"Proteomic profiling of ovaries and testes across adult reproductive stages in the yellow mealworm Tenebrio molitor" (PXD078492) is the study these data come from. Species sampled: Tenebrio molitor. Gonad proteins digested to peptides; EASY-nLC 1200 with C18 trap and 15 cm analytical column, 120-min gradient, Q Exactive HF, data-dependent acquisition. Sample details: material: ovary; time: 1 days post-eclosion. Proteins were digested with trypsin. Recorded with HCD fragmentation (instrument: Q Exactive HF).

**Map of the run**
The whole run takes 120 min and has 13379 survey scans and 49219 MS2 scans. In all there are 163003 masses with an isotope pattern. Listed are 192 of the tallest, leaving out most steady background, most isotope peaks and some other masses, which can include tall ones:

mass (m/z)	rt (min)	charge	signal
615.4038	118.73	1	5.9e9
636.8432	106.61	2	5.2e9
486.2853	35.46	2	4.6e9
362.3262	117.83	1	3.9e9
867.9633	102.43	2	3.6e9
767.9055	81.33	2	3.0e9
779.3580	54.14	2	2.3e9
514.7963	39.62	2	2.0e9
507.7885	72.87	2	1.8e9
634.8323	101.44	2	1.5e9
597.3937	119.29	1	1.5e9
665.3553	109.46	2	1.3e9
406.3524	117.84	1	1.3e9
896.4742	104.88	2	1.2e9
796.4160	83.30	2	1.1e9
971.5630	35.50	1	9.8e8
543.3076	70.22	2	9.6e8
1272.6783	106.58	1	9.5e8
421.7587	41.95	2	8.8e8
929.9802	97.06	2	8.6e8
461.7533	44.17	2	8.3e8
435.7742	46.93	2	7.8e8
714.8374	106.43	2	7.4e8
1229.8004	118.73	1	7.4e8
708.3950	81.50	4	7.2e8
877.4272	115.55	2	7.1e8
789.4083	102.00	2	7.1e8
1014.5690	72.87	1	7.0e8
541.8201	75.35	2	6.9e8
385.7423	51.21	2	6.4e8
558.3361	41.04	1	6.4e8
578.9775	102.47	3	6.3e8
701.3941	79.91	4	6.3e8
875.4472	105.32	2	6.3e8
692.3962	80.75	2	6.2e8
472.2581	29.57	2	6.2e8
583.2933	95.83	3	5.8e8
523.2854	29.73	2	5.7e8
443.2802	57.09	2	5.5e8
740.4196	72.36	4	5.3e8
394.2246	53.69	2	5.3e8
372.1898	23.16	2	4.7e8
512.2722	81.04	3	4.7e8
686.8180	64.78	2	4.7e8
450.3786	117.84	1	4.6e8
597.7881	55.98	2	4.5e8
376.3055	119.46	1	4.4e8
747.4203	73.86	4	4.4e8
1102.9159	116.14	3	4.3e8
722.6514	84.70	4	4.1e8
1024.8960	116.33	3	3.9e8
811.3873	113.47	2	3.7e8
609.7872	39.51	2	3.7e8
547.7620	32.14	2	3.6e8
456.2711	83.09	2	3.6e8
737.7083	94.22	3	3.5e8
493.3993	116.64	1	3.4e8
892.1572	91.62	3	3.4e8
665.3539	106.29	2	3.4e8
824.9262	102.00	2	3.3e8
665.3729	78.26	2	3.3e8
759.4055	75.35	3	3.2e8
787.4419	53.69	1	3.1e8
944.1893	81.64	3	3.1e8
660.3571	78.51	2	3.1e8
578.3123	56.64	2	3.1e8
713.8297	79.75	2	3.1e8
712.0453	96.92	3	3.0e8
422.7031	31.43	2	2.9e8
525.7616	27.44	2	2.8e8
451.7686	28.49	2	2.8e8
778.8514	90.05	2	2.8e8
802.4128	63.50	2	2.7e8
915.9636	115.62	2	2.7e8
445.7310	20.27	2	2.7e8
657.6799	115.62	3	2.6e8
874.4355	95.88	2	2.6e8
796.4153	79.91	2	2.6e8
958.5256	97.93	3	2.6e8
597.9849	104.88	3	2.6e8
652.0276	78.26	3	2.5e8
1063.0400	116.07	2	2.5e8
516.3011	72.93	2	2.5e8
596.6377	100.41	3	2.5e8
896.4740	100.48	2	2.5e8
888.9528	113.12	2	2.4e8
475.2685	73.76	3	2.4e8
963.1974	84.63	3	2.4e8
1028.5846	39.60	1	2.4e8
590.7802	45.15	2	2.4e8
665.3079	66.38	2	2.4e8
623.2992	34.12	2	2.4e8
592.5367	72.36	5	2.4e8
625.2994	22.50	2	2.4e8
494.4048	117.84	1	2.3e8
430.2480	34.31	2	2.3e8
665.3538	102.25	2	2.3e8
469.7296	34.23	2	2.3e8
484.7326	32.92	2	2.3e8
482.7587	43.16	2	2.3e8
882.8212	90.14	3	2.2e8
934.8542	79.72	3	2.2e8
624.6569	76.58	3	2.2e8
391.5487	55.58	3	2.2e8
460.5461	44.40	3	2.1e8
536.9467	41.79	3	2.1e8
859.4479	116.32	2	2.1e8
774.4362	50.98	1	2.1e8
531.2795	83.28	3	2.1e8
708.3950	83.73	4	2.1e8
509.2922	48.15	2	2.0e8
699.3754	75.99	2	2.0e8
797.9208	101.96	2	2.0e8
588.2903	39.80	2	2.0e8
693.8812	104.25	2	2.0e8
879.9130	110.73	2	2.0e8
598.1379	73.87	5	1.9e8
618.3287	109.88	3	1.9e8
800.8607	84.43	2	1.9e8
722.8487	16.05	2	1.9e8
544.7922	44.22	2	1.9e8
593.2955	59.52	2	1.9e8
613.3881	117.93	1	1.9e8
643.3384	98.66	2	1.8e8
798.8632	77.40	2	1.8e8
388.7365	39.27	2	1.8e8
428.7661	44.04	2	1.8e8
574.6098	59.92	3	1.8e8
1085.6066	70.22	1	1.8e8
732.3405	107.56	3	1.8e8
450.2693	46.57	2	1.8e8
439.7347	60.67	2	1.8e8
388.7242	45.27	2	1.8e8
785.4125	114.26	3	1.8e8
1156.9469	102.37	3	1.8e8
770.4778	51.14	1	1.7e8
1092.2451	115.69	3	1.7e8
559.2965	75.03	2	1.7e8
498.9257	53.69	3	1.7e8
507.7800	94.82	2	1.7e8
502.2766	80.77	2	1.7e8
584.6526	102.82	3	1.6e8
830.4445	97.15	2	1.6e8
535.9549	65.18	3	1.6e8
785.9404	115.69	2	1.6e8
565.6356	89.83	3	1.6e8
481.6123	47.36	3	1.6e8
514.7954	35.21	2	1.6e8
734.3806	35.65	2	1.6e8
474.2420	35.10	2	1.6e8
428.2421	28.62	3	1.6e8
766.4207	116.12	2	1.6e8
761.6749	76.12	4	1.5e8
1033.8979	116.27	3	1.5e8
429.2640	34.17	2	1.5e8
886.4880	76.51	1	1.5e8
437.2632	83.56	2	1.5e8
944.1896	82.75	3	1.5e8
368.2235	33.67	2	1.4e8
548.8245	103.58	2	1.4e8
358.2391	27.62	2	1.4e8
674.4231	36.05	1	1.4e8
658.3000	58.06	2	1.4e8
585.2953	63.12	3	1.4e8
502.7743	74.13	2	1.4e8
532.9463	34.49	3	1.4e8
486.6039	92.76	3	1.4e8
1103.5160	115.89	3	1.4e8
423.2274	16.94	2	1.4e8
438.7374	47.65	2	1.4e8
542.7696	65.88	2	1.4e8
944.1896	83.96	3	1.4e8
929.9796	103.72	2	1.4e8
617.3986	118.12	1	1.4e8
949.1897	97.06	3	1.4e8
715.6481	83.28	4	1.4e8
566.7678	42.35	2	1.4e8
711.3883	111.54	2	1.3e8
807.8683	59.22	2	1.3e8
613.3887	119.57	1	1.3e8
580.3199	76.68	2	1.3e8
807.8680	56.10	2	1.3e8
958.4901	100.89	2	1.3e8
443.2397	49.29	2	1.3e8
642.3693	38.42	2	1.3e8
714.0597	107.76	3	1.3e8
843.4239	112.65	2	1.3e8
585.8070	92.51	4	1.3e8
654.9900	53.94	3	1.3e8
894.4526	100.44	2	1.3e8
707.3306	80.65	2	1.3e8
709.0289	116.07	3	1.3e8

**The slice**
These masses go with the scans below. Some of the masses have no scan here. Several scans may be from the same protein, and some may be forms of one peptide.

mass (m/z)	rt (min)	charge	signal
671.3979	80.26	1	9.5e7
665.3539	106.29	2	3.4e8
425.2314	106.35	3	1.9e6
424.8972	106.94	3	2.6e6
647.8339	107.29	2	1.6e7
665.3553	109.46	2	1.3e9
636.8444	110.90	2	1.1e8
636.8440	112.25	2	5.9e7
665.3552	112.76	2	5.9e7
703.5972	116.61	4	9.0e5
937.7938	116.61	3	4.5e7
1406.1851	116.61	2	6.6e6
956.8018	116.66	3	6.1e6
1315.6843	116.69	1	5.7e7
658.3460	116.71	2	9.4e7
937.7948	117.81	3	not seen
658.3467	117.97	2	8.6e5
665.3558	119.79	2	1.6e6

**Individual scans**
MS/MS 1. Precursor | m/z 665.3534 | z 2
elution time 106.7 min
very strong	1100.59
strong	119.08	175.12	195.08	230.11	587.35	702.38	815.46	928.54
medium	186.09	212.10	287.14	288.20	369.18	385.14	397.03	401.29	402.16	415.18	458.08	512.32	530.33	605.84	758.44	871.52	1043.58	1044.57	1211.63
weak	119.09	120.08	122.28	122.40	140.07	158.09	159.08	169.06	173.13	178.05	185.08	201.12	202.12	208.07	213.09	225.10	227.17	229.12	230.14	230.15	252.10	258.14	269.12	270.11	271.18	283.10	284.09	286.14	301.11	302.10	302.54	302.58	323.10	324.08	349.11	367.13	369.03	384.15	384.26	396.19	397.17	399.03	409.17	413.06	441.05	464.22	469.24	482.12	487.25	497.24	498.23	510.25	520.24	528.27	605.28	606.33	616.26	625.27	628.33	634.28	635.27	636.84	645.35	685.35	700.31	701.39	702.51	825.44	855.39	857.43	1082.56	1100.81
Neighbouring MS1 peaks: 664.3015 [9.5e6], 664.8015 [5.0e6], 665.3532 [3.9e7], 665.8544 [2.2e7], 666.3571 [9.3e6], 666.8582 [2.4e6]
Ions assigned:
m/z 175.12: y1+
m/z 288.20: y2+
m/z 401.29: y3+
m/z 530.33: y4+
m/z 702.38: y5+
m/z 815.46: y6+
m/z 928.54: y7+
m/z 1043.58: y8+
m/z 1100.59: y9+
m/z 230.11: b2+
m/z 287.14: b3+
m/z 402.16: b4+
m/z 628.33: b6+
m/z 158.09: y1-NH3+
m/z 271.18: y2-NH3+
m/z 384.26: y3-NH3+
m/z 512.32: y4-H2O+
m/z 685.35: y5-NH3+
m/z 1211.63: y10-NH3+
m/z 212.10: b2-H2O+
m/z 213.09: b2-NH3+
m/z 269.12: b3-H2O+
m/z 270.11: b3-NH3+
m/z 384.15: b4-H2O+
m/z 385.14: b4-NH3+
m/z 497.24: b5-H2O+
m/z 202.12: a2+
m/z 186.09: QG internal
m/z 201.12: DI-CO internal
m/z 227.17: IL internal
m/z 229.12: DI internal
m/z 258.14: LD[Carbamidomethyl]-CO internal
m/z 284.09: D[Carbamidomethyl]E-H2O internal
m/z 286.14: LD[Carbamidomethyl] internal
m/z 301.11: QGD internal
m/z 302.10: D[Carbamidomethyl]E internal
m/z 397.17: LD[Carbamidomethyl]E-H2O internal
m/z 415.18: LD[Carbamidomethyl]E internal
m/z 528.27: ILD[Carbamidomethyl]E internal
Proposed peptide: TQGDILD[Carbamidomethyl]EILR
Confidence: 60%
Other possibilities: TQGDILDE[Carbamidomethyl]ILR [15%]; another sequence or form [25%]
From: 56 kDa early-staged encapsulation-inducing protein (enp-2, Q9Y1W6), if the peptide is right

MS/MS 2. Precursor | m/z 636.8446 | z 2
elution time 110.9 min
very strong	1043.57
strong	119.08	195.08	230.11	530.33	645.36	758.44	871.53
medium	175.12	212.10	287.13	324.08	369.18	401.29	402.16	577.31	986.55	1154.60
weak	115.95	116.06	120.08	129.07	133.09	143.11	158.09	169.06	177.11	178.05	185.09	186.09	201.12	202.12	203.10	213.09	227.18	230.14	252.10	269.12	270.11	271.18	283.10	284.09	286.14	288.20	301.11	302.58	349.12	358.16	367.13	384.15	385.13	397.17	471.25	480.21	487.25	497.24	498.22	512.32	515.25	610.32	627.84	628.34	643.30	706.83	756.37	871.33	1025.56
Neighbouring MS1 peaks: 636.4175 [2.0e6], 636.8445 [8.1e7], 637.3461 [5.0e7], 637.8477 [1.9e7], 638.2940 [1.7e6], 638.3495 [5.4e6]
Ions assigned:
m/z 175.12: y1+
m/z 288.20: y2+
m/z 401.29: y3+
m/z 530.33: y4+
m/z 645.36: y5+
m/z 758.44: y6+
m/z 871.53: y7+
m/z 986.55: y8+
m/z 1043.57: y9+
m/z 230.11: b2+
m/z 287.13: b3+
m/z 402.16: b4+
m/z 515.25: b5+
m/z 628.34: b6+
m/z 158.09: y1-NH3+
m/z 271.18: y2-NH3+
m/z 512.32: y4-H2O+
m/z 1025.56: y9-H2O+
m/z 1154.60: y10-NH3+
m/z 577.31: y10-H2O++
m/z 212.10: b2-H2O+
m/z 213.09: b2-NH3+
m/z 269.12: b3-H2O+
m/z 270.11: b3-NH3+
m/z 384.15: b4-H2O+
m/z 385.13: b4-NH3+
m/z 497.24: b5-H2O+
m/z 498.22: b5-NH3+
m/z 610.32: b6-H2O+
m/z 202.12: a2+
m/z 487.25: a5+
m/z 627.84: precursor-H2O++
m/z 186.09: QG internal
m/z 227.18: IL internal
m/z 286.14: GDI internal
m/z 301.11: QGD internal
m/z 358.16: LDE internal
m/z 471.25: ILDE internal
Proposed peptide: TQGDILDEILR
Confidence: 99%
From: 56 kDa early-staged encapsulation-inducing protein (enp-2, Q9Y1W6)

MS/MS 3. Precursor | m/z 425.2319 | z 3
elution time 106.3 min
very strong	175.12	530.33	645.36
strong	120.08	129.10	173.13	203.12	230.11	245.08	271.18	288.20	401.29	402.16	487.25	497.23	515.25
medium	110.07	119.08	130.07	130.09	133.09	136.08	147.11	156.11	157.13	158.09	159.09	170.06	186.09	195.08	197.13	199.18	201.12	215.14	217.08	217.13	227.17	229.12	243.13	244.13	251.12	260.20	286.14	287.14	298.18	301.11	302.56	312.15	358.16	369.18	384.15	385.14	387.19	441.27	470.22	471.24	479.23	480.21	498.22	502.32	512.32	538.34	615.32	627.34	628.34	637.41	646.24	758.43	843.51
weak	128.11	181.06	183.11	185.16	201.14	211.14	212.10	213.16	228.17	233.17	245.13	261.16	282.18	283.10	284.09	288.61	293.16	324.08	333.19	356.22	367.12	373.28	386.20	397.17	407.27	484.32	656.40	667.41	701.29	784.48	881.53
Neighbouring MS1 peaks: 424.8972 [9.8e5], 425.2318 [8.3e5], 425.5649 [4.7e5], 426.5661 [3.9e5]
Ions assigned:
m/z 175.12: y1+
m/z 288.20: y2+
m/z 401.29: y3+
m/z 530.33: y4+
m/z 645.36: y5+
m/z 758.43: y6+
m/z 230.11: b2+
m/z 287.14: b3+
m/z 402.16: b4+
m/z 515.25: b5+
m/z 158.09: y1-NH3+
m/z 271.18: y2-NH3+
m/z 512.32: y4-H2O+
m/z 627.34: y5-H2O+
m/z 212.10: b2-H2O+
m/z 384.15: b4-H2O+
m/z 385.14: b4-NH3+
m/z 497.23: b5-H2O+
m/z 498.22: b5-NH3+
m/z 487.25: a5+
m/z 186.09: QG internal
m/z 199.18: IL-CO internal
m/z 201.12: DI-CO internal
m/z 215.14: EI-CO internal
m/z 217.08: DE-CO internal
m/z 227.17: IL internal
m/z 229.12: DI internal
m/z 243.13: EI internal
m/z 245.08: DE internal
m/z 286.14: GDI internal
m/z 301.11: QGD internal
m/z 356.22: EIL internal
m/z 358.16: LDE internal
Proposed peptide: TQGDILDEILR selected as M+1
Confidence: 99%
From: 56 kDa early-staged encapsulation-inducing protein (enp-2, Q9Y1W6)

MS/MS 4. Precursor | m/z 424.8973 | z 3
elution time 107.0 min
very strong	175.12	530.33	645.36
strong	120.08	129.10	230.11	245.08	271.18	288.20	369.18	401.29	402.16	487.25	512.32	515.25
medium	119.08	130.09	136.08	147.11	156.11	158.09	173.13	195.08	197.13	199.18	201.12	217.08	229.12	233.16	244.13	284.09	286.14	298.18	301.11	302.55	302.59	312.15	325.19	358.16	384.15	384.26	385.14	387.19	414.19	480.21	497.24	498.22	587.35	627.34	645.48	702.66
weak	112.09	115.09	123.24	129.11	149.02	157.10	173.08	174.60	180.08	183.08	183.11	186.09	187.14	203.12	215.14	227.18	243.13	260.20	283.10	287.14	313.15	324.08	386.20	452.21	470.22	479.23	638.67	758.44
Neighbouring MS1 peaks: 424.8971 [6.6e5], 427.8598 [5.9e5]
Same neutral mass as scan 2, in a different charge state, but 4 min earlier. Recurring here: scan 2's b4+, b5+, y1+, y2+, y3+, y4+, y5+ and y6+.
Ions assigned:
m/z 175.12: y1+
m/z 288.20: y2+
m/z 401.29: y3+
m/z 530.33: y4+
m/z 645.36: y5+
m/z 758.44: y6+
m/z 230.11: b2+
m/z 287.14: b3+
m/z 402.16: b4+
m/z 515.25: b5+
m/z 158.09: y1-NH3+
m/z 271.18: y2-NH3+
m/z 384.26: y3-NH3+
m/z 512.32: y4-H2O+
m/z 627.34: y5-H2O+
m/z 384.15: b4-H2O+
m/z 385.14: b4-NH3+
m/z 497.24: b5-H2O+
m/z 487.25: a5+
m/z 186.09: QG internal
m/z 199.18: IL-CO internal
m/z 201.12: DI-CO internal
m/z 215.14: EI-CO internal
m/z 217.08: DE-CO internal
m/z 227.18: IL internal
m/z 229.12: DI internal
m/z 243.13: EI internal
m/z 245.08: DE internal
m/z 286.14: GDI internal
m/z 301.11: QGD internal
m/z 358.16: LDE internal
m/z 112.09: imm. R-NH3
m/z 129.11: imm. R
Proposed peptide: TQGDILDEILR
Confidence: 99%
From: 56 kDa early-staged encapsulation-inducing protein (enp-2, Q9Y1W6)

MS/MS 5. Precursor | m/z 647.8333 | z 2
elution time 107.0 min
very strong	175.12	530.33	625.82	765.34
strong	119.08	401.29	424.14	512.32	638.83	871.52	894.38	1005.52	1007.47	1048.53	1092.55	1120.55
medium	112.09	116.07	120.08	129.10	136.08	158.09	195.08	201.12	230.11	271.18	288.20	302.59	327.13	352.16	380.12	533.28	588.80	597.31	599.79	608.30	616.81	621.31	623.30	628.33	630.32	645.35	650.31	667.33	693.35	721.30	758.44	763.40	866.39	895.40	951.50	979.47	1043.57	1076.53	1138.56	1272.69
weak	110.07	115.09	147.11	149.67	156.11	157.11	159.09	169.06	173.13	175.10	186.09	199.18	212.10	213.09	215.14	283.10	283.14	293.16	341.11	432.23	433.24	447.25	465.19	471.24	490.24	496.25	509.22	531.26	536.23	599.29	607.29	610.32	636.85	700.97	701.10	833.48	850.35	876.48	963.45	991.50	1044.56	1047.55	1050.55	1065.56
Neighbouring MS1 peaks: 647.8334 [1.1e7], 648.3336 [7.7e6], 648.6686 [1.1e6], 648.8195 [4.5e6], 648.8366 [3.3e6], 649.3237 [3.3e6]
Against scan 2, this peptide measures about 21.98 Da heavier. Shared peaks include that scan's b2+, y1+, y2+, y3+, y4+, y5+, y6+ and y7+. Shifted by that mass: scan 2's b4+ to 424.14, b6+ to 650.31, y9+ to 1065.56.
Ions assigned:
m/z 175.12: y1+
m/z 288.20: y2+
m/z 401.29: y3+
m/z 530.33: y4+
m/z 645.35: y5+
m/z 758.44: y6+
m/z 871.52: y7+
m/z 1065.56: y9+
m/z 533.28: y9++
m/z 597.31: y10++
m/z 230.11: b2+
m/z 424.14: b4+
m/z 650.31: b6+
m/z 765.34: b7+
m/z 894.38: b8+
m/z 1007.47: b9+
m/z 1120.55: b10+
m/z 157.11: y1-H2O+
m/z 158.09: y1-NH3+
m/z 271.18: y2-NH3+
m/z 512.32: y4-H2O+
m/z 628.33: y5-NH3+
m/z 991.50: y8-NH3+
m/z 496.25: y8-NH3++
m/z 1047.55: y9-H2O+
m/z 1048.53: y9-NH3+
m/z 588.80: y10-NH3++
m/z 212.10: b2-H2O+
m/z 213.09: b2-NH3+
m/z 866.39: a8+
m/z 979.47: a9+
m/z 1092.55: a10+
m/z 638.83: precursor-H2O++
m/z 186.09: QG internal
m/z 112.09: imm. R-NH3
Proposed peptide: TQGDILDEILR plus a sodium ion in place of a proton (+21.982 Da), site not determined
Confidence: 90%
From: 56 kDa early-staged encapsulation-inducing protein (enp-2, Q9Y1W6)

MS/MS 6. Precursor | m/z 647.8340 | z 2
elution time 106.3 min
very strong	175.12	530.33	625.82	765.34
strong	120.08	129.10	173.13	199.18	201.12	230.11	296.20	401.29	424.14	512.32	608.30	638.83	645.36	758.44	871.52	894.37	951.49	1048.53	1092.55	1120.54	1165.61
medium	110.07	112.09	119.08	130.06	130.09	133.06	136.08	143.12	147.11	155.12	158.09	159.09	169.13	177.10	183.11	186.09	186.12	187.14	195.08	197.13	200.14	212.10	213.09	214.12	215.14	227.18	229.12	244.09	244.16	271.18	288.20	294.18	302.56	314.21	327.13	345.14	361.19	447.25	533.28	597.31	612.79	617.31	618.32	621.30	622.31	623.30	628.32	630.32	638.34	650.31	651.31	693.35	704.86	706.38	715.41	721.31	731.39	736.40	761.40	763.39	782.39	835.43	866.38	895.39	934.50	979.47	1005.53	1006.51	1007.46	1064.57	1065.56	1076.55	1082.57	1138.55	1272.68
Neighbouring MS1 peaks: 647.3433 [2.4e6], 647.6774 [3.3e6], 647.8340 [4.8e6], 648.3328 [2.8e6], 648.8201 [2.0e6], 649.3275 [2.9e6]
The same precursor as scan 5. Shared peaks include scan 5's y3+, y4+, y5+, y6+, y7+, y9+, y9++ and y10++.
Ions assigned:
m/z 175.12: y1+
m/z 288.20: y2+
m/z 401.29: y3+
m/z 530.33: y4+
m/z 645.36: y5+
m/z 758.44: y6+
m/z 871.52: y7+
m/z 1065.56: y9+
m/z 533.28: y9++
m/z 597.31: y10++
m/z 230.11: b2+
m/z 424.14: b4+
m/z 650.31: b6+
m/z 765.34: b7+
m/z 894.37: b8+
m/z 1007.46: b9+
m/z 1120.54: b10+
m/z 158.09: y1-NH3+
m/z 271.18: y2-NH3+
m/z 512.32: y4-H2O+
m/z 628.32: y5-NH3+
m/z 1048.53: y9-NH3+
m/z 212.10: b2-H2O+
m/z 213.09: b2-NH3+
m/z 866.38: a8+
m/z 979.47: a9+
m/z 1092.55: a10+
m/z 638.83: precursor-H2O++
m/z 186.09: QG internal
m/z 199.18: IL-CO internal
m/z 201.12: LD-CO internal
m/z 227.18: IL internal
m/z 229.12: LD internal
m/z 112.09: imm. R-NH3
Proposed peptide: TQGDILDEILR + a sodium ion in place of a proton (+21.982 Da) (site open)
Confidence: 90%
From: 56 kDa early-staged encapsulation-inducing protein (enp-2, Q9Y1W6)

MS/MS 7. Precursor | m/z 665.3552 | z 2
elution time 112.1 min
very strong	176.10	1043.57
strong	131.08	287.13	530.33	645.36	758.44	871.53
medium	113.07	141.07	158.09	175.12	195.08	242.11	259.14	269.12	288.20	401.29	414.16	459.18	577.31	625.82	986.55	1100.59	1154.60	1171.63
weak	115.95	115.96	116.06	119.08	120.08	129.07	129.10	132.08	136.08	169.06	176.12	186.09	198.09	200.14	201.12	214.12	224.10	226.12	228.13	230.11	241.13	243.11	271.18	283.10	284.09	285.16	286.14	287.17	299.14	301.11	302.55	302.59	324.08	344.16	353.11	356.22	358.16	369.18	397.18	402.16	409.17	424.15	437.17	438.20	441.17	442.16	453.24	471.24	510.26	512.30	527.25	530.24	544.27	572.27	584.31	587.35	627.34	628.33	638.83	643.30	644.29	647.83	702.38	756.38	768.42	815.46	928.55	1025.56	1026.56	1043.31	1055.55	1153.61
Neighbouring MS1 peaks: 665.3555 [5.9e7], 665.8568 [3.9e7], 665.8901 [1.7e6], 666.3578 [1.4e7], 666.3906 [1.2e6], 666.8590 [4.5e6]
Compared with scan 2, this peptide measures about 57.02 Da heavier. The peaks in common include that scan's y2+, y3+, y4+, y5+, y6+, y7+, y8+ and y9+. Shifted by that mass: that scan's b2+ to 287.13, b3+ to 344.16, b4+ to 459.18, b5+ to 572.27.
Ions assigned:
m/z 175.12: y1+
m/z 288.20: y2+
m/z 401.29: y3+
m/z 530.33: y4+
m/z 645.36: y5+
m/z 758.44: y6+
m/z 871.53: y7+
m/z 986.55: y8+
m/z 1043.57: y9+
m/z 1171.63: y10+
m/z 287.13: b2+
m/z 344.16: b3+
m/z 459.18: b4+
m/z 572.27: b5+
m/z 158.09: y1-NH3+
m/z 271.18: y2-NH3+
m/z 627.34: y5-H2O+
m/z 628.33: y5-NH3+
m/z 1025.56: y9-H2O+
m/z 1153.61: y10-H2O+
m/z 1154.60: y10-NH3+
m/z 577.31: y10-H2O++
m/z 269.12: b2-H2O+
m/z 441.17: b4-H2O+
m/z 442.16: b4-NH3+
m/z 131.08: a1+
m/z 259.14: a2+
m/z 544.27: a5+
m/z 186.09: QG internal
m/z 286.14: GDI internal
m/z 301.11: QGD internal
m/z 356.22: EIL internal
m/z 358.16: LDE internal
m/z 471.24: ILDE internal
m/z 1026.56: y9-H2O+ M+1
Proposed peptide: [Carbamidomethyl]-TQGDILDEILR
Confidence: 85%
Other possibilities: another sequence or form [15%]
From: 56 kDa early-staged encapsulation-inducing protein (enp-2, Q9Y1W6)

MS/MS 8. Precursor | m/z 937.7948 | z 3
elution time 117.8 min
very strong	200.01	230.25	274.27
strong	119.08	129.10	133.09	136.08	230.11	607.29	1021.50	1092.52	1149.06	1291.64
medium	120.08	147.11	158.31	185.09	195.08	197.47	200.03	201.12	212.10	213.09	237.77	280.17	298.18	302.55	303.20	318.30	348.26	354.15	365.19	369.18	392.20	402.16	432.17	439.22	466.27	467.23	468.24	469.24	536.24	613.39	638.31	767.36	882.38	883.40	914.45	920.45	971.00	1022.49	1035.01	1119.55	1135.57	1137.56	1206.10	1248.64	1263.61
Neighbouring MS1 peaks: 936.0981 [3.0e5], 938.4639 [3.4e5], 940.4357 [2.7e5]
Ions assigned:
m/z 147.11: y1+
m/z 439.22: y3+
m/z 638.31: y5+
m/z 767.36: y6+
m/z 882.38: y7+
m/z 1137.56: y10+
m/z 1035.01: y17++
m/z 1092.52: y18++
m/z 1149.06: y19++
m/z 1291.64: y22++
m/z 230.11: b2+
m/z 402.16: b4+
m/z 129.10: y1-H2O+
m/z 212.10: b2-H2O+
m/z 213.09: b2-NH3+
m/z 136.08: imm. Y
Proposed peptide: TQGDILDEILREYQGVVDEAQYEK
Confidence: 90%
From: 56 kDa early-staged encapsulation-inducing protein (enp-2, Q9Y1W6)

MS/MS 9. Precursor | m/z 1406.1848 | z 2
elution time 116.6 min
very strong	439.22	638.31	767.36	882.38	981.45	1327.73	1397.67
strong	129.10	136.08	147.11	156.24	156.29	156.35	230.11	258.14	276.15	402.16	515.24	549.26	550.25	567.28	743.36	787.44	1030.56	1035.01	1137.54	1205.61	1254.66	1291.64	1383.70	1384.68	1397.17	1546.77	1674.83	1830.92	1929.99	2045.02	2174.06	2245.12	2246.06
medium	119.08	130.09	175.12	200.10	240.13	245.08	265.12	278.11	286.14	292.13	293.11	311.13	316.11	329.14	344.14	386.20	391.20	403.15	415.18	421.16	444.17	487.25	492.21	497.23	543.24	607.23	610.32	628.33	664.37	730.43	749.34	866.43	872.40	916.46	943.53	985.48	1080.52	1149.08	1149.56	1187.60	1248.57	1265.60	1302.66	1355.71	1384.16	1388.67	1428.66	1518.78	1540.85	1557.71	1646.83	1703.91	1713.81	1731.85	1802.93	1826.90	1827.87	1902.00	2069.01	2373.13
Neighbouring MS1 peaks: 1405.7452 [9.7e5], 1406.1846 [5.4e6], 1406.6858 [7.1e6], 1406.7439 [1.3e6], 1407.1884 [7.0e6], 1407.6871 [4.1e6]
Same neutral mass as scan 8, in a different charge state. Recurring here: scan 8's y1+, y3+, y5+, y6+, y7+, y10+, y17++ and y22++.
Ions assigned:
m/z 147.11: y1+
m/z 276.15: y2+
m/z 439.22: y3+
m/z 567.28: y4+
m/z 638.31: y5+
m/z 767.36: y6+
m/z 882.38: y7+
m/z 981.45: y8+
m/z 1080.52: y9+
m/z 1137.54: y10+
m/z 1265.60: y11+
m/z 1428.66: y12+
m/z 1557.71: y13+
m/z 1713.81: y14+
m/z 1826.90: y15+
m/z 2069.01: y17+
m/z 1035.01: y17++
m/z 1205.61: y20++
m/z 1291.64: y22++
m/z 230.11: b2+
m/z 402.16: b4+
m/z 515.24: b5+
m/z 628.33: b6+
m/z 743.36: b7+
m/z 872.40: b8+
m/z 985.48: b9+
m/z 1254.66: b11+
m/z 1383.70: b12+
m/z 1546.77: b13+
m/z 1674.83: b14+
m/z 1731.85: b15+
m/z 866.43: b15++
m/z 1830.92: b16+
m/z 1929.99: b17+
m/z 2045.02: b18+
m/z 2174.06: b19+
m/z 129.10: y1-H2O+
m/z 130.09: y1-NH3+
m/z 258.14: y2-H2O+
m/z 549.26: y4-H2O+
m/z 550.25: y4-NH3+
m/z 749.34: y6-H2O+
m/z 1248.57: y11-NH3+
m/z 497.23: b5-H2O+
m/z 610.32: b6-H2O+
m/z 487.25: a5+
m/z 1355.71: a12+
m/z 1518.78: a13+
m/z 1646.83: a14+
m/z 1802.93: a16+
m/z 1902.00: a17+
m/z 1397.17: precursor-H2O++
m/z 1397.67: precursor-NH3++
m/z 200.10: AQ internal
m/z 245.08: DE internal
m/z 265.12: EY-CO internal
m/z 286.14: GDI internal
m/z 292.13: YQ internal
m/z 293.11: EY internal
m/z 311.13: EAQ-H2O internal
m/z 316.11: DEA internal
m/z 329.14: EAQ internal
m/z 344.14: VDE internal
m/z 415.18: VDEA internal
m/z 444.17: DEAQ internal
m/z 492.21: EAQY internal
m/z 136.08: imm. Y
Proposed peptide: TQGDILDEILREYQGVVDEAQYEK
Confidence: 99%
From: 56 kDa early-staged encapsulation-inducing protein (enp-2, Q9Y1W6)

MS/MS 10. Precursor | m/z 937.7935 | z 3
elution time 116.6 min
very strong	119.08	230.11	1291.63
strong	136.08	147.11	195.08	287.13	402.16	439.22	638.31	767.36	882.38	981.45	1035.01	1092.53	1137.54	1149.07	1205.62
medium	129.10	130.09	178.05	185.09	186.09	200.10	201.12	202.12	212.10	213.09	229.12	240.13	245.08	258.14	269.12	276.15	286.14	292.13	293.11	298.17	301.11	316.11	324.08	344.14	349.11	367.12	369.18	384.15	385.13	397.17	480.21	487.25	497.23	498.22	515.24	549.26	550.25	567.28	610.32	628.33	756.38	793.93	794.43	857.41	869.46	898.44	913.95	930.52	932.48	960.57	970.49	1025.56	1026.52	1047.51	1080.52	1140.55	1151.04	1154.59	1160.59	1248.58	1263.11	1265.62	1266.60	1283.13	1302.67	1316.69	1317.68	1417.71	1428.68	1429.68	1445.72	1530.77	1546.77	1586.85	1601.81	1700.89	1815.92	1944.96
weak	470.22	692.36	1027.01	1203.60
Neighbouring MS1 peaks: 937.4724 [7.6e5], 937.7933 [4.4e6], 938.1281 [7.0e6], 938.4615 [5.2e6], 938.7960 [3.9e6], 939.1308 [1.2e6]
The same neutral mass as scan 9, in a different charge state and at about the same time. Shared peaks include that scan's y6+, y7+, y8+, y9+, y10+, y17++, y20++ and y22++.
Ions assigned:
m/z 147.11: y1+
m/z 276.15: y2+
m/z 439.22: y3+
m/z 567.28: y4+
m/z 638.31: y5+
m/z 767.36: y6+
m/z 882.38: y7+
m/z 981.45: y8+
m/z 1080.52: y9+
m/z 1137.54: y10+
m/z 857.41: y14++
m/z 913.95: y15++
m/z 970.49: y16++
m/z 1035.01: y17++
m/z 1092.53: y18++
m/z 1149.07: y19++
m/z 1205.62: y20++
m/z 1263.11: y21++
m/z 1291.63: y22++
m/z 230.11: b2+
m/z 287.13: b3+
m/z 402.16: b4+
m/z 515.24: b5+
m/z 628.33: b6+
m/z 692.36: b12++
m/z 1546.77: b13+
m/z 129.10: y1-H2O+
m/z 130.09: y1-NH3+
m/z 258.14: y2-H2O+
m/z 549.26: y4-H2O+
m/z 550.25: y4-NH3+
m/z 1248.58: y11-NH3+
m/z 1140.55: y19-NH3++
m/z 1283.13: y22-NH3++
m/z 212.10: b2-H2O+
m/z 213.09: b2-NH3+
m/z 269.12: b3-H2O+
m/z 384.15: b4-H2O+
m/z 385.13: b4-NH3+
m/z 497.23: b5-H2O+
m/z 498.22: b5-NH3+
m/z 610.32: b6-H2O+
m/z 202.12: a2+
m/z 487.25: a5+
m/z 186.09: QG internal
m/z 200.10: AQ internal
m/z 201.12: DI-CO internal
m/z 229.12: DI internal
m/z 245.08: DE internal
m/z 286.14: GDI internal
m/z 292.13: YQ internal
m/z 301.11: QGD internal
m/z 316.11: DEA internal
m/z 344.14: VDE internal
m/z 136.08: imm. Y
Proposed peptide: TQGDILDEILREYQGVVDEAQYEK
Confidence: 99%
From: 56 kDa early-staged encapsulation-inducing protein (enp-2, Q9Y1W6)

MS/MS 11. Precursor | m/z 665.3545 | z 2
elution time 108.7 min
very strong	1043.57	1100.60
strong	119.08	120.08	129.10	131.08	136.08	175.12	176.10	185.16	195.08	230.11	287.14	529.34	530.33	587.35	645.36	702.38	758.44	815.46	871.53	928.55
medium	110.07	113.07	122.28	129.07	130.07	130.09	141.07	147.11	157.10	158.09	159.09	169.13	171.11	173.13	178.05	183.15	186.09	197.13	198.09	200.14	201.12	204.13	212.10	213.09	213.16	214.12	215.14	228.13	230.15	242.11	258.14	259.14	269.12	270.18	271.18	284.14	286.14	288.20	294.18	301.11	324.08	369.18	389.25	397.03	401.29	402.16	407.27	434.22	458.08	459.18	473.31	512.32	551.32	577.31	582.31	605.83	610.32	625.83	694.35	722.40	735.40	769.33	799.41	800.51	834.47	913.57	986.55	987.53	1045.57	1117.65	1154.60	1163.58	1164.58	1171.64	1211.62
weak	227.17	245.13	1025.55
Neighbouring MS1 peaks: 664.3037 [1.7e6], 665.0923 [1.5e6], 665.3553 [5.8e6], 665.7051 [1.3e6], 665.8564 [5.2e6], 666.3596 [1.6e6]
Ions assigned:
m/z 175.12: y1+
m/z 288.20: y2+
m/z 401.29: y3+
m/z 530.33: y4+
m/z 702.38: y5+
m/z 815.46: y6+
m/z 928.55: y7+
m/z 1043.57: y8+
m/z 1100.60: y9+
m/z 230.11: b2+
m/z 287.14: b3+
m/z 402.16: b4+
m/z 158.09: y1-NH3+
m/z 271.18: y2-NH3+
m/z 512.32: y4-H2O+
m/z 1211.62: y10-NH3+
m/z 212.10: b2-H2O+
m/z 213.09: b2-NH3+
m/z 269.12: b3-H2O+
m/z 610.32: b6-H2O+
m/z 259.14: a3+
m/z 286.14: GDI internal
m/z 301.11: QGD internal
Proposed peptide: TQGDILD[Carbamidomethyl]EILR
Confidence: 35%
Other possibilities: TQGD[Carbamidomethyl]ILDEILR [25%]; TQGDILDE[Carbamidomethyl]ILR [10%]; another sequence or form [30%]
From: 56 kDa early-staged encapsulation-inducing protein (enp-2, Q9Y1W6), if the peptide is right

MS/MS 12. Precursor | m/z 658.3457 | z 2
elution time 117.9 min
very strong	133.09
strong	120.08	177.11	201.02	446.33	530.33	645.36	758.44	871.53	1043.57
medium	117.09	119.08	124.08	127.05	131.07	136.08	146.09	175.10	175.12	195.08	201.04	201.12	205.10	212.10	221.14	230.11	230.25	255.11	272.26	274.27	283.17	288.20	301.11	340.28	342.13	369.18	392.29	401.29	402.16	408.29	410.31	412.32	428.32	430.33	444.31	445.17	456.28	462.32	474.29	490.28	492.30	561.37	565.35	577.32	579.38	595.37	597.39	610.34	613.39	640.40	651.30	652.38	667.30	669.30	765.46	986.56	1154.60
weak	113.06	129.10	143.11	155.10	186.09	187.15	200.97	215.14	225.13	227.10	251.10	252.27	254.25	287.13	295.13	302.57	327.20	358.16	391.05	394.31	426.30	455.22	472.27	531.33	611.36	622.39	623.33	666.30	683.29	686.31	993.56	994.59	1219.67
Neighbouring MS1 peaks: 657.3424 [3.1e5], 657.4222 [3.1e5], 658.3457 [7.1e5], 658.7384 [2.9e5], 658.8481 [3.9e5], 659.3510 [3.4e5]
Against scan 7, the neutral mass is about 14.02 Da lighter. Recurring here: that scan's y2+, y3+, y4+, y5+, y6+, y7+, y8+ and y9+. Shifted by that mass: that scan's b4+ to 445.17.
Ions assigned:
m/z 175.12: y1+
m/z 288.20: y2+
m/z 401.29: y3+
m/z 530.33: y4+
m/z 645.36: y5+
m/z 758.44: y6+
m/z 871.53: y7+
m/z 986.56: y8+
m/z 1043.57: y9+
m/z 445.17: b4+
m/z 1154.60: y10-NH3+
m/z 577.32: y10-H2O++
m/z 255.11: b2-H2O+
m/z 301.11: QGD internal
m/z 358.16: LDE internal
Proposed peptide: [Carbamyl]-TQGDILDEILR
Confidence: 90%
From: 56 kDa early-staged encapsulation-inducing protein (enp-2, Q9Y1W6)

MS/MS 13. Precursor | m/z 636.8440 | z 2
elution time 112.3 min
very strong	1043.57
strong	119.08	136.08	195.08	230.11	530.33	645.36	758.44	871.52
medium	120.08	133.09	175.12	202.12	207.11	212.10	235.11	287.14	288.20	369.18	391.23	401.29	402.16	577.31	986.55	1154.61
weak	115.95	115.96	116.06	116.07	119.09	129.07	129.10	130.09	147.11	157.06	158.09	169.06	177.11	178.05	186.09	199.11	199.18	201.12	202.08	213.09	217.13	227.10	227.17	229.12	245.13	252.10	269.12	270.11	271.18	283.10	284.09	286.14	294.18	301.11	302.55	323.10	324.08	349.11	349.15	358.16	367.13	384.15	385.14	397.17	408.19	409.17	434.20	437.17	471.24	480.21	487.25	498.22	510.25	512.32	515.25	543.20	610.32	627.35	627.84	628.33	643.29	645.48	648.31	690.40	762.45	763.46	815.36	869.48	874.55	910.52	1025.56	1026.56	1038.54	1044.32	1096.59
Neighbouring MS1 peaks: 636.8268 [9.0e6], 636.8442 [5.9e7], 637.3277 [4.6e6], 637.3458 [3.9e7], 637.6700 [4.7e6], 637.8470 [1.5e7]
Same precursor as scan 2. Recurring here: scan 2's y2+, y3+, y4+, y5+, y6+, y7+, y8+ and y9+.
Ions assigned:
m/z 175.12: y1+
m/z 288.20: y2+
m/z 401.29: y3+
m/z 530.33: y4+
m/z 645.36: y5+
m/z 758.44: y6+
m/z 871.52: y7+
m/z 986.55: y8+
m/z 1043.57: y9+
m/z 230.11: b2+
m/z 287.14: b3+
m/z 402.16: b4+
m/z 515.25: b5+
m/z 628.33: b6+
m/z 158.09: y1-NH3+
m/z 271.18: y2-NH3+
m/z 512.32: y4-H2O+
m/z 627.35: y5-H2O+
m/z 1025.56: y9-H2O+
m/z 1154.61: y10-NH3+
m/z 577.31: y10-H2O++
m/z 212.10: b2-H2O+
m/z 213.09: b2-NH3+
m/z 269.12: b3-H2O+
m/z 270.11: b3-NH3+
m/z 384.15: b4-H2O+
m/z 385.14: b4-NH3+
m/z 498.22: b5-NH3+
m/z 610.32: b6-H2O+
m/z 202.12: a2+
m/z 487.25: a5+
m/z 627.84: precursor-H2O++
m/z 186.09: QG internal
m/z 199.18: IL-CO internal
m/z 201.12: DI-CO internal
m/z 227.17: IL internal
m/z 229.12: DI internal
m/z 286.14: GDI internal
m/z 301.11: QGD internal
m/z 358.16: LDE internal
m/z 471.24: ILDE internal
m/z 1026.56: y9-H2O+ M+1
Proposed peptide: TQGDILDEILR
Confidence: 99%
From: 56 kDa early-staged encapsulation-inducing protein (enp-2, Q9Y1W6)

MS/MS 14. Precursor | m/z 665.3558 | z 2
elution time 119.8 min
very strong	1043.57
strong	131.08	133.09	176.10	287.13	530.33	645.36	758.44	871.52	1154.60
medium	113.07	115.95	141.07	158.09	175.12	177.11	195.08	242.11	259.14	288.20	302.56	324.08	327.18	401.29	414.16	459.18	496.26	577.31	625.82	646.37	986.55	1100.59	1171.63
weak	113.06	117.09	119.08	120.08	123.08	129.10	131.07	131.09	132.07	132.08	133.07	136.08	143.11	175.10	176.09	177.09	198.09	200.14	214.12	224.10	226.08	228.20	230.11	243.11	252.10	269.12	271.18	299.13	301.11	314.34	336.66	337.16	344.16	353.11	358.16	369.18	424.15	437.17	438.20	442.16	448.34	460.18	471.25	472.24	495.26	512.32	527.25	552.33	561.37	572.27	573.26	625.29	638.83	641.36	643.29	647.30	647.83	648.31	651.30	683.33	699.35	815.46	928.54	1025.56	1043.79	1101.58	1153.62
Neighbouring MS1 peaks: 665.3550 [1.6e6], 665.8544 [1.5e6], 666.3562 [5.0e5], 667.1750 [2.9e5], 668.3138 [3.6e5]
The same precursor as scan 7, but 8 min later. Recurring here: scan 7's y3+, y4+, y5+, y6+, y7+, y8+, y9+ and y10+.
Ions assigned:
m/z 175.12: y1+
m/z 288.20: y2+
m/z 401.29: y3+
m/z 530.33: y4+
m/z 645.36: y5+
m/z 758.44: y6+
m/z 871.52: y7+
m/z 986.55: y8+
m/z 1043.57: y9+
m/z 1171.63: y10+
m/z 287.13: b2+
m/z 344.16: b3+
m/z 459.18: b4+
m/z 572.27: b5+
m/z 158.09: y1-NH3+
m/z 271.18: y2-NH3+
m/z 512.32: y4-H2O+
m/z 1025.56: y9-H2O+
m/z 1153.62: y10-H2O+
m/z 1154.60: y10-NH3+
m/z 577.31: y10-H2O++
m/z 269.12: b2-H2O+
m/z 442.16: b4-NH3+
m/z 131.08: a1+
m/z 259.14: a2+
m/z 301.11: QGD internal
m/z 358.16: LDE internal
m/z 471.25: ILDE internal
Proposed peptide: [Carbamidomethyl]-TQGDILDEILR
Confidence: 85%
Other possibilities: another sequence or form [15%]
From: 56 kDa early-staged encapsulation-inducing protein (enp-2, Q9Y1W6)

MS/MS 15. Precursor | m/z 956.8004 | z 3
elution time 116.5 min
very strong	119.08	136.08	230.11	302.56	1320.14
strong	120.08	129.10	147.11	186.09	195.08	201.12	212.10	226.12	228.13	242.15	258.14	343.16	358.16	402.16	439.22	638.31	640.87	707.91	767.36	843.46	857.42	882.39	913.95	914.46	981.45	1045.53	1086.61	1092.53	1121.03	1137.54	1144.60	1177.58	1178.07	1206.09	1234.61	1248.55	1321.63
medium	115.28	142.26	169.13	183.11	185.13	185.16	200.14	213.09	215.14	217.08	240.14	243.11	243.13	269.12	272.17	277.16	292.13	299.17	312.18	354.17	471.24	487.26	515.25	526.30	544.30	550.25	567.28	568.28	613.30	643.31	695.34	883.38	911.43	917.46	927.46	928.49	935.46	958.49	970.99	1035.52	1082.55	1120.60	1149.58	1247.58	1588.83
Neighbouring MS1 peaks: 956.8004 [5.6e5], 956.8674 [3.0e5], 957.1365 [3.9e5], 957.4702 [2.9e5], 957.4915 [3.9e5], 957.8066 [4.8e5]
Ions assigned:
m/z 147.11: y1+
m/z 439.22: y3+
m/z 567.28: y4+
m/z 638.31: y5+
m/z 767.36: y6+
m/z 882.39: y7+
m/z 981.45: y8+
m/z 1137.54: y10+
m/z 913.95: y15++
m/z 1121.03: y18++
m/z 1177.58: y19++
m/z 1320.14: y22++
m/z 230.11: b2+
m/z 402.16: b4+
m/z 515.25: b5+
m/z 129.10: y1-H2O+
m/z 258.14: y2-H2O+
m/z 550.25: y4-NH3+
m/z 1247.58: y11-H2O+
m/z 212.10: b2-H2O+
m/z 213.09: b2-NH3+
m/z 269.12: b3-H2O+
m/z 935.46: b16-H2O++
m/z 136.08: imm. Y
m/z 1178.07: y19++ M+1
Proposed peptide: TQGDILDE[Carbamidomethyl]ILREYQGVVDEAQYEK
Confidence: 40%
Other possibilities: TQGDILD[Carbamidomethyl]EILREYQGVVDEAQYEK [30%]; another sequence or form [30%]
From: 56 kDa early-staged encapsulation-inducing protein (enp-2, Q9Y1W6), if the peptide is right

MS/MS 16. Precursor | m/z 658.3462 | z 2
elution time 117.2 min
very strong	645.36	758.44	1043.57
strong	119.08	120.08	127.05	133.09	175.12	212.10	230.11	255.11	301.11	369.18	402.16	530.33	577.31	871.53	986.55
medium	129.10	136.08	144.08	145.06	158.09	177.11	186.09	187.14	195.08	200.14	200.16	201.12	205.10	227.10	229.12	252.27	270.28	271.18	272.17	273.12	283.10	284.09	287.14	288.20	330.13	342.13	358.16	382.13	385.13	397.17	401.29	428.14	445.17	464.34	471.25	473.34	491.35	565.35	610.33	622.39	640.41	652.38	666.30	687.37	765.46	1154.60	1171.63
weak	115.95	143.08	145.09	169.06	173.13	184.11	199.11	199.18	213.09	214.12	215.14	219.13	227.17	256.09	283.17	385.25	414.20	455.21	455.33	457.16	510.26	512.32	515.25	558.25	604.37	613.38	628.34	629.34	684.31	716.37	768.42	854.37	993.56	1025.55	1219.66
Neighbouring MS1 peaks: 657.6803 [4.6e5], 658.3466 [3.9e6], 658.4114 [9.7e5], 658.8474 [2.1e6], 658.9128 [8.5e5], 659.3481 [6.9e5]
The same precursor as scan 12. The peaks in common include scan 12's y2+, y3+, y4+, y5+, y6+, y7+, y8+ and y9+.
Ions assigned:
m/z 175.12: y1+
m/z 288.20: y2+
m/z 401.29: y3+
m/z 530.33: y4+
m/z 645.36: y5+
m/z 758.44: y6+
m/z 871.53: y7+
m/z 986.55: y8+
m/z 1043.57: y9+
m/z 1171.63: y10+
m/z 145.06: b1+
m/z 273.12: b2+
m/z 445.17: b4+
m/z 558.25: b5+
m/z 158.09: y1-NH3+
m/z 271.18: y2-NH3+
m/z 512.32: y4-H2O+
m/z 628.34: y5-NH3+
m/z 1025.55: y9-H2O+
m/z 1154.60: y10-NH3+
m/z 577.31: y10-H2O++
m/z 255.11: b2-H2O+
m/z 256.09: b2-NH3+
m/z 428.14: b4-NH3+
m/z 186.09: QG internal
m/z 199.18: IL-CO internal
m/z 201.12: DI-CO internal
m/z 227.17: IL internal
m/z 229.12: DI internal
m/z 301.11: QGD internal
m/z 358.16: LDE internal
m/z 414.20: QGDI internal
m/z 471.25: ILDE internal
Proposed peptide: [Carbamyl]-TQGDILDEILR
Confidence: 90%
From: 56 kDa early-staged encapsulation-inducing protein (enp-2, Q9Y1W6)

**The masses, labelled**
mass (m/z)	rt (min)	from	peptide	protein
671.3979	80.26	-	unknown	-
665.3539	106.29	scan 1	TQGDILD[Carbamidomethyl]EILR (uncertain)	enp-2, if the peptide is right
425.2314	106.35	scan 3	TQGDILDEILR selected as M+1	enp-2
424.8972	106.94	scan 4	TQGDILDEILR	enp-2
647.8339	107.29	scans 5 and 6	TQGDILDEILR with a sodium ion in place of a proton (+21.982 Da) (unlocalised)	enp-2
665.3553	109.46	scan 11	TQGDILD[Carbamidomethyl]EILR (only a guess)	enp-2, if the peptide is right
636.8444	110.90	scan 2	TQGDILDEILR	enp-2
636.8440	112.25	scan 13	TQGDILDEILR	enp-2
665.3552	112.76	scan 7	[Carbamidomethyl]-TQGDILDEILR	enp-2
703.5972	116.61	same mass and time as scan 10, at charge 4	TQGDILDEILREYQGVVDEAQYEK	enp-2
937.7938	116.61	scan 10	TQGDILDEILREYQGVVDEAQYEK	enp-2
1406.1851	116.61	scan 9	TQGDILDEILREYQGVVDEAQYEK	enp-2
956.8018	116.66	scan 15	TQGDILDE[Carbamidomethyl]ILREYQGVVDEAQYEK (only a guess)	enp-2, if the peptide is right
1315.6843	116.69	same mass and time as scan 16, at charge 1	[Carbamyl]-TQGDILDEILR	enp-2
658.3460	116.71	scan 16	[Carbamyl]-TQGDILDEILR	enp-2
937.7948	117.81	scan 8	TQGDILDEILREYQGVVDEAQYEK	enp-2
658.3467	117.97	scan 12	[Carbamyl]-TQGDILDEILR	enp-2
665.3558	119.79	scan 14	[Carbamidomethyl]-TQGDILDEILR	enp-2

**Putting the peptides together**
- Scans 2, 3, 4, 5, 6, 7, 8, 9, 10, 12, 13, 14 and 16: 2 peptides of 56 kDa early-staged encapsulation-inducing protein (enp-2, Q9Y1W6). These scans cover residues 108-131 of its 579 residues. Scans 1, 11 and 15 may belong here too.